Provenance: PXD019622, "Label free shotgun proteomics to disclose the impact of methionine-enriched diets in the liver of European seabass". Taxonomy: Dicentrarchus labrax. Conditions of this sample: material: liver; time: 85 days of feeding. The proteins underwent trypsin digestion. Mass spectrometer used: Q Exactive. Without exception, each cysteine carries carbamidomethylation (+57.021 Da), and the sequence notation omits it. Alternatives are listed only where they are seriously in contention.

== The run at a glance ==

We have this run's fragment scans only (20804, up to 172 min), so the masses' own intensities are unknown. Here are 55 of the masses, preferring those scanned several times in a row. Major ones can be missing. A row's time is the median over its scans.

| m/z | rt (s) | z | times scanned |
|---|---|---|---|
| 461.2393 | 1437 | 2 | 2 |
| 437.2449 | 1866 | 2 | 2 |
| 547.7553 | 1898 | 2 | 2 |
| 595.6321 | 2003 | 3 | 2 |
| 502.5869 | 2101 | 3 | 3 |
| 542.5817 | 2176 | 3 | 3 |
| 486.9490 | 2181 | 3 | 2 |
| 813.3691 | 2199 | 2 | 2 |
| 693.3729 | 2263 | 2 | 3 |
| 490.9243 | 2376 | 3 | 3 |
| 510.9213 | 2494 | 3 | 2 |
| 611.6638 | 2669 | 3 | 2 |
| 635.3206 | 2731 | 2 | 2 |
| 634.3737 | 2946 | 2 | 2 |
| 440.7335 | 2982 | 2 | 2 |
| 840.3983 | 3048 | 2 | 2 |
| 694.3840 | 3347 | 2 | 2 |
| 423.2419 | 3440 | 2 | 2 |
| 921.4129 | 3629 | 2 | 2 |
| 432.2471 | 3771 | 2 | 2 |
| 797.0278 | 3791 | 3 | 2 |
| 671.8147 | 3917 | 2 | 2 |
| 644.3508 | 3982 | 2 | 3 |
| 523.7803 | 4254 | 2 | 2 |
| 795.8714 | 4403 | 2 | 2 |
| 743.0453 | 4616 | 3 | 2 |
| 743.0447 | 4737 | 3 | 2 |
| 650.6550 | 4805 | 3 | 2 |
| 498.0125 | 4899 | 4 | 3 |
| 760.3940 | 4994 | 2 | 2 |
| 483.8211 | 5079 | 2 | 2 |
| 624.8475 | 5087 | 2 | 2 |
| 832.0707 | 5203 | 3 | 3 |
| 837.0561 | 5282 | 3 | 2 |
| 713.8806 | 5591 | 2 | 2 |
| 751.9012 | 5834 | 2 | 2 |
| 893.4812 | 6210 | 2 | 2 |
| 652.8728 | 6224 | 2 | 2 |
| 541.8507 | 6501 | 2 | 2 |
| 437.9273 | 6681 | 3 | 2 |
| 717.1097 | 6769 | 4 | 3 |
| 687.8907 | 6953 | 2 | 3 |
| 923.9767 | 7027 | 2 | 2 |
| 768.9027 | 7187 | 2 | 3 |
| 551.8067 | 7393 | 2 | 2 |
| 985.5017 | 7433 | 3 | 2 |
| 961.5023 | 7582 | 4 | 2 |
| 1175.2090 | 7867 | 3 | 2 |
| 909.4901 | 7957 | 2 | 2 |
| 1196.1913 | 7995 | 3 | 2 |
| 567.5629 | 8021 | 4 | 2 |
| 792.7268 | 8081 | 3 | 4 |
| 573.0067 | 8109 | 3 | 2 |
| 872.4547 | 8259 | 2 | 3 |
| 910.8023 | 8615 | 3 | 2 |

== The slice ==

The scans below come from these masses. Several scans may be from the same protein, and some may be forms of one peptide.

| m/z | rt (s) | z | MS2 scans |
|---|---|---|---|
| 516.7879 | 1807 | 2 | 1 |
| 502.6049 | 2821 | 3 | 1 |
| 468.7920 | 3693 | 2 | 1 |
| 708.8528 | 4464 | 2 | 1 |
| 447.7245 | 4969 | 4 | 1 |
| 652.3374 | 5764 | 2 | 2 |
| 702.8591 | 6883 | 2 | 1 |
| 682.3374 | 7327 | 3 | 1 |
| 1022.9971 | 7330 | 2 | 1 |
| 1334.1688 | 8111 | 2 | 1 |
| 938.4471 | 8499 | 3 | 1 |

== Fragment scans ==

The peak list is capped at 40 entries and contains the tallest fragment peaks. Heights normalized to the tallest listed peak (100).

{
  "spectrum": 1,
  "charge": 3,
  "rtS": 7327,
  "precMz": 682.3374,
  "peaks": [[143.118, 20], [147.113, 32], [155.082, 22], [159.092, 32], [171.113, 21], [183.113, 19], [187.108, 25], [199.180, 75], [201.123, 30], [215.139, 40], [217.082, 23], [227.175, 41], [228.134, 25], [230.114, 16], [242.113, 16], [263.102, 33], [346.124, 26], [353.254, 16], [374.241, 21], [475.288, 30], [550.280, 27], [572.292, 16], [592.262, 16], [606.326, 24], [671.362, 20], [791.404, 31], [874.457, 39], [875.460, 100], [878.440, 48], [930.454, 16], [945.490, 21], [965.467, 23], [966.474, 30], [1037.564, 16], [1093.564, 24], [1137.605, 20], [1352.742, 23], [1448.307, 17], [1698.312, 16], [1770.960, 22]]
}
Fragment ions: y1 (147.113), a2 (199.180), b2 (227.175), SEE internal (346.124), y3 (374.241), y4 (475.288), b5 (572.292), y5 (606.326), b6 (671.362), y7 (791.404), y8 (878.440), y9 (965.467)
Assignment: LLSEEVFDFSSGQMTQVK, 99%

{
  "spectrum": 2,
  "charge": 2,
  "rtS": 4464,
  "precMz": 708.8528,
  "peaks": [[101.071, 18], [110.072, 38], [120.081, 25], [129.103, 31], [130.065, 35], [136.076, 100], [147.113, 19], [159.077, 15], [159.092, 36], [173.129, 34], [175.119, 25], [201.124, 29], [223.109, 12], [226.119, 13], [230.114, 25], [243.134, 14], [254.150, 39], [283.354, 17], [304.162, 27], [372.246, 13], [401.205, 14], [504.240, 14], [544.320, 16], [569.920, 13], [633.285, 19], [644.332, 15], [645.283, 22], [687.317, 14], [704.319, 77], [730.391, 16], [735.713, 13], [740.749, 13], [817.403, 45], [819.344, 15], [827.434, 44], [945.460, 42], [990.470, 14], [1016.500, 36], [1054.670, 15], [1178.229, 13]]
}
Fragment ions: Q immonium (101.071), b2 (159.077), y1 (175.119), b3-H2O (254.150), y2 (304.162), b4 (401.205), y4 (504.240), y5 (633.285), y6 (704.319), y7 (817.403), y8 (945.460), y9 (1016.500)
Assignment: ASLEAQIAEAEER, 99%

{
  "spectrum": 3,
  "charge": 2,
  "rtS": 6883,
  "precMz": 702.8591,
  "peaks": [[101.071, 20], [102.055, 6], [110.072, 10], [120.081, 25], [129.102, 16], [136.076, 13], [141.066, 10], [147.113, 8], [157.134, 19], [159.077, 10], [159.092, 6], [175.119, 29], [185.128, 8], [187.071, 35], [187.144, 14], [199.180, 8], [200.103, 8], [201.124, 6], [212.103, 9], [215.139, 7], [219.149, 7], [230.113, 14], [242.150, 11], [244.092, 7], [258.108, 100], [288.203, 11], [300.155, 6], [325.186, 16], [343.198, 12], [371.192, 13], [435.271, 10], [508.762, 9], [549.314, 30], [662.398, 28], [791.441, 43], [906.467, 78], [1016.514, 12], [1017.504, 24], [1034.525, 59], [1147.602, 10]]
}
Fragment ions: Q immonium (101.071), E immonium (102.055), F immonium (120.081), AL-CO internal (157.134), a2 (159.077), y1 (175.119), AL internal (185.128), b2 (187.071), a3 (230.113), LQ internal (242.150), QD internal (244.092), b3 (258.108), y2 (288.203), DAL internal (300.155), a4 (343.198), b4 (371.192), y3 (435.271), y8-H2O++ (508.762), y4 (549.314), y5 (662.398), y6 (791.441), y7 (906.467), y8-H2O (1016.514), y8-NH3 (1017.504), y8 (1034.525), y9 (1147.602)
Assignment: ADALQDEINFLR, 99%

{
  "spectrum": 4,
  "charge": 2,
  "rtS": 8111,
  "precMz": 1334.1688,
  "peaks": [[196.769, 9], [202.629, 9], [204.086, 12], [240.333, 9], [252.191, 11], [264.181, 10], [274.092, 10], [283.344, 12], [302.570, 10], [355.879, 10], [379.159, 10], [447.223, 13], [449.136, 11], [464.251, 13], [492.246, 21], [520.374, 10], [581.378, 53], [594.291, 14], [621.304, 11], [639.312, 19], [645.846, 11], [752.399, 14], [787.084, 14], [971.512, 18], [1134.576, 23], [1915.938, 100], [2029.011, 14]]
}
Fragment ions: b4 (379.159), a5 (464.251), b5 (492.246), y5 (581.378), b6-H2O (621.304), b6 (639.312), b7 (752.399), y9 (971.512), y10 (1134.576), y18 (1915.938), y19 (2029.011)
Assignment: SGAYLFLPGEEGAQLYSSSEPPLVR, 90%

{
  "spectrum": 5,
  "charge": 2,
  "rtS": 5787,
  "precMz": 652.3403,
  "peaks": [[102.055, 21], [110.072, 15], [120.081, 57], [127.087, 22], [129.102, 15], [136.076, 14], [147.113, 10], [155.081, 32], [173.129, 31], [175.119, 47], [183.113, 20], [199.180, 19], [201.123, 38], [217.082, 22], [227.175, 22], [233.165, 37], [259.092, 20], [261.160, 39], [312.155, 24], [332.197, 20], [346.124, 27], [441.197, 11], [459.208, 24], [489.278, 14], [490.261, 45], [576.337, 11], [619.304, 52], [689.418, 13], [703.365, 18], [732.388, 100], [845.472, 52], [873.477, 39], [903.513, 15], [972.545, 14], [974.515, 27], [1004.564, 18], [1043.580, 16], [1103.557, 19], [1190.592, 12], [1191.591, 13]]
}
Fragment ions: E immonium (102.055), a2 (173.129), y1 (175.119), b2-H2O (183.113), IL-CO internal (199.180), b2 (201.123), SE internal (217.082), IL internal (227.175), EE internal (259.092), b3-H2O (312.155), SEE internal (346.124), b4-H2O (441.197), b4 (459.208), y4 (490.261), y5 (619.304), y6 (732.388), y7 (845.472), y8 (974.515), y9 (1103.557), y10 (1190.592), y10 M+1 (1191.591)
Assignment: LSEEILESLDR, 99%
Probable co-eluting peptide: FLAVGLVDNTVR (2+, m/z 652.37): b2 (261.160), b3 (332.197), y4 (489.278), y8 (873.477), y9 (972.545), y10 (1043.580)

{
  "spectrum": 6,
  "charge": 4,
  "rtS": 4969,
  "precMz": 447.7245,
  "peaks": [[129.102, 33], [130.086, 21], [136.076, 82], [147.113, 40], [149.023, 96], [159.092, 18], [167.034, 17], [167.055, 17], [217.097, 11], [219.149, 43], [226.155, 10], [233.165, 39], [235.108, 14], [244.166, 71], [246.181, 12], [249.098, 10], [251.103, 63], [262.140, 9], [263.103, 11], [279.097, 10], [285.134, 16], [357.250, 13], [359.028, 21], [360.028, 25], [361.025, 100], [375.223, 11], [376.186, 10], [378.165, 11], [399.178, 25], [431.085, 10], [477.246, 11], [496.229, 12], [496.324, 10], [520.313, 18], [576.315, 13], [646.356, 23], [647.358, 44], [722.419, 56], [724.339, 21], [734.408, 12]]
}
Fragment ions: y1-H2O (129.102), y1-NH3 (130.086), Y immonium (136.076), y1 (147.113), a2 (233.165), y2 (246.181), b3 (376.186), HPEL internal (477.246), y4 (496.324), PELHV internal (576.315), y6 (722.419)
Assignment: LFDYFDQHPELHVK, 90%

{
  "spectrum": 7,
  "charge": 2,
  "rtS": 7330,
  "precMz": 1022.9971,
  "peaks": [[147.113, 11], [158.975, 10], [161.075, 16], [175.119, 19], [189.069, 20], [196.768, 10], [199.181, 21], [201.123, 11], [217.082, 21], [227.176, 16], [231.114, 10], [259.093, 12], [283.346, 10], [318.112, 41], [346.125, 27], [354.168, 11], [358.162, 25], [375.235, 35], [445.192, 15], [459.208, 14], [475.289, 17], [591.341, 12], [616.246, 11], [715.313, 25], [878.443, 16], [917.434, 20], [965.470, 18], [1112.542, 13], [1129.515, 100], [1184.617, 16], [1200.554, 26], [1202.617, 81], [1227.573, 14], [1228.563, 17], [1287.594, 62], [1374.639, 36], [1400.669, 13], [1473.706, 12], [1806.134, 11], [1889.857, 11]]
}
Same neutral mass as scan 1, in a different charge state and at about the same time. Recurring here: that scan's b2, y1, y4, y8 and y9.
Fragment ions: y1 (147.113), a2 (199.181), b2 (227.176), y4 (475.289), y8 (878.443), y9 (965.470), y10 (1112.542), y11 (1227.573), y12 (1374.639), y13 (1473.706)
Assignment: LLSEEVFDFSSGQMTQVK, 99%

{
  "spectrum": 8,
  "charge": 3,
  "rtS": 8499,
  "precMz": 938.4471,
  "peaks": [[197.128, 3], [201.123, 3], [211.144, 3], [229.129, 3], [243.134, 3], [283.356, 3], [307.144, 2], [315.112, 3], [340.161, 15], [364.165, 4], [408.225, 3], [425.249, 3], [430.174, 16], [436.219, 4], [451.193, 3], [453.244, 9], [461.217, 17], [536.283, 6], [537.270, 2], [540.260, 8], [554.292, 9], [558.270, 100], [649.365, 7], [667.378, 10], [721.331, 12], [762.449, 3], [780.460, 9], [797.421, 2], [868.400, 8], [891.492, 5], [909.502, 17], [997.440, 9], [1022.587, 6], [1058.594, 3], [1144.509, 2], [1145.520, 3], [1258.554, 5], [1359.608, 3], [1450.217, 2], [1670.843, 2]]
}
Fragment ions: LE internal (243.134), y2 (307.144), PGC internal (315.112), b4 (340.161), y3 (364.165), a5 (425.249), b5-NH3 (436.219), b5 (453.244), y4 (461.217), b6-H2O (536.283), b6-NH3 (537.270), b6 (554.292), y5 (558.270), b7-H2O (649.365), b7 (667.378), y6 (721.331), b8-H2O (762.449), b8 (780.460), y7 (868.400), b9-H2O (891.492), b9 (909.502), y8 (997.440), b10 (1022.587), y9 (1144.509), y9 M+1 (1145.520), y10 (1258.554), y11 (1359.608)
Assignment: PGGQLTLLEIGCGTGTNFEFYPPGCK, 99%

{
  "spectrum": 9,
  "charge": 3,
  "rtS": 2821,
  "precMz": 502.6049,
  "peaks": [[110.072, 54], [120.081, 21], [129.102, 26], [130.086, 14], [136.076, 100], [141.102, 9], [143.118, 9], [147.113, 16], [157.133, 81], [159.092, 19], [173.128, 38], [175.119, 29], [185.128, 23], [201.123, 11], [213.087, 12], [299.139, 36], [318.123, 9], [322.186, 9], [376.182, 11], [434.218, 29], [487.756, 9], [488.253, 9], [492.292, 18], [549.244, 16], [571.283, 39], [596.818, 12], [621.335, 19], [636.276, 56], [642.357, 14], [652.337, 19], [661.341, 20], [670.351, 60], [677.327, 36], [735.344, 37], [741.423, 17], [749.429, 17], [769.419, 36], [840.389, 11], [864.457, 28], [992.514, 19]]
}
Fragment ions: F immonium (120.081), a2 (157.133), y1 (175.119), b2 (185.128), y2 (322.186), y8-H2O++ (487.756), y8-NH3++ (488.253), y4 (492.292), y10++ (596.818), y5 (621.335), y11-H2O++ (652.337), y11++ (661.341), y6 (749.429), y7 (864.457), y8 (992.514)
Assignment: ALETVQDKEAVFR, 99%

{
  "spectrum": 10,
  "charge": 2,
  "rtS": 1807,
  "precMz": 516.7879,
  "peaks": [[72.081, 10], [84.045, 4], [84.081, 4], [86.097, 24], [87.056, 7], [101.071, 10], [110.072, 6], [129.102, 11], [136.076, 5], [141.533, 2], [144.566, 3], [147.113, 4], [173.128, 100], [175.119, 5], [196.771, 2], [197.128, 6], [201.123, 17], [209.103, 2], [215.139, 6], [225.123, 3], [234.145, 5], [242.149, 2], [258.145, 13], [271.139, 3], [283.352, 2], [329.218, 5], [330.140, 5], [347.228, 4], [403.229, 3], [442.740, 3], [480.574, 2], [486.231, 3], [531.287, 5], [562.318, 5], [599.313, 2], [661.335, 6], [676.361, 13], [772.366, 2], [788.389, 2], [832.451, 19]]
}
Fragment ions: V immonium (72.081), Q-NH3 immonium (84.045), K-NH3 immonium (84.081), L/I immonium (86.097), N immonium (87.056), Q immonium (101.071), y1-H2O (129.102), y1 (147.113), a2 (173.128), b2 (201.123), y2 (234.145), QI internal (242.149), b3 (258.145), GVN internal (271.139), y3-H2O (329.218), NSQ internal (330.140), y3 (347.228), y5 (562.318), y6 (676.361), y8 (832.451)
Assignment: SLGVNSQISK, 99%

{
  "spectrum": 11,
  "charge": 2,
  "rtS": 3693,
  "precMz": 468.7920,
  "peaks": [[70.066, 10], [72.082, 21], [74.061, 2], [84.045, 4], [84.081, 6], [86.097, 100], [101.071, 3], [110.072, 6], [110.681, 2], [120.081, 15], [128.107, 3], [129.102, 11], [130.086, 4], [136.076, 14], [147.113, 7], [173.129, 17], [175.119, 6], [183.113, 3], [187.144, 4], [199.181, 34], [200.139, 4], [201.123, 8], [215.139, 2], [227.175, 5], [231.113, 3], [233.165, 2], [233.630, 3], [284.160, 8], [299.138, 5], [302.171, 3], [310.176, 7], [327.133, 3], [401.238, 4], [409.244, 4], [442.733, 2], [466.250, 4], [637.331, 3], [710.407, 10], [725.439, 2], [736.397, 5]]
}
Fragment ions: V immonium (72.082), T immonium (74.061), K-NH3 immonium (84.081), L/I immonium (86.097), y1-H2O (129.102), y1-NH3 (130.086), Y immonium (136.076), y1 (147.113), IS-CO internal (173.129), IS-H2O internal (183.113), TL-CO internal (187.144), a2 (199.181), IS internal (201.123), TL internal (215.139), b2 (227.175), IST-H2O internal (284.160), IST internal (302.171), y2 (310.176), STLV internal (401.238), y3 (409.244), y6 (710.407)
Assignment: LISTLVYK, 40%

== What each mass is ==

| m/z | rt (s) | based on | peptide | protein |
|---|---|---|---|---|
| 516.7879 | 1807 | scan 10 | SLGVNSQISK | Phospholipase A-2-activating protein (A0A8C4HY94) |
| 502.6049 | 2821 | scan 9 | ALETVQDKEAVFR | Phospholipase A-2-activating protein (A0A8C4HY94) |
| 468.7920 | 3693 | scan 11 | LISTLVYK (only a guess) | xpo1a, if the peptide is right |
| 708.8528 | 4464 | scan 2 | ASLEAQIAEAEER | Type II keratin E3 (E6ZFH2) |
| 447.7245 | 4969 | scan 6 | LFDYFDQHPELHVK | man2a1 |
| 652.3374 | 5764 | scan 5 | LSEEILESLDR | Phospholipase A-2-activating protein (A0A8C4HY94) |
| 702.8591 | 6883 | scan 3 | ADALQDEINFLR | Type II keratin E3 (E6ZFH2) |
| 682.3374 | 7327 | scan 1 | LLSEEVFDFSSGQMTQVK | xpo1a |
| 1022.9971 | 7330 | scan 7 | LLSEEVFDFSSGQMTQVK | xpo1a |
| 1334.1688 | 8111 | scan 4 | SGAYLFLPGEEGAQLYSSSEPPLVR | man2a1 |
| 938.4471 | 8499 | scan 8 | PGGQLTLLEIGCGTGTNFEFYPPGCK | Methyltransferase type 11 domain-containing protein (A0A8P4K567) |

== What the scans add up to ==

- Scans 2 and 3: 2 peptides of Type II keratin E3 (E3, E6ZFH2). These scans cover residues 221-232 and 336-348 of its 480 residues.
- Scans 4 and 6: 2 peptides of Alpha-mannosidase (man2a1, A0A8P4K163). These scans cover residues 436-449 and 803-827 of its 1149 residues.
- Scans 5, 9 and 10: 3 peptides of Phospholipase A-2-activating protein (A0A8C4HY94). These scans cover residues 572-582, 738-750 and 771-780 of its 802 residues.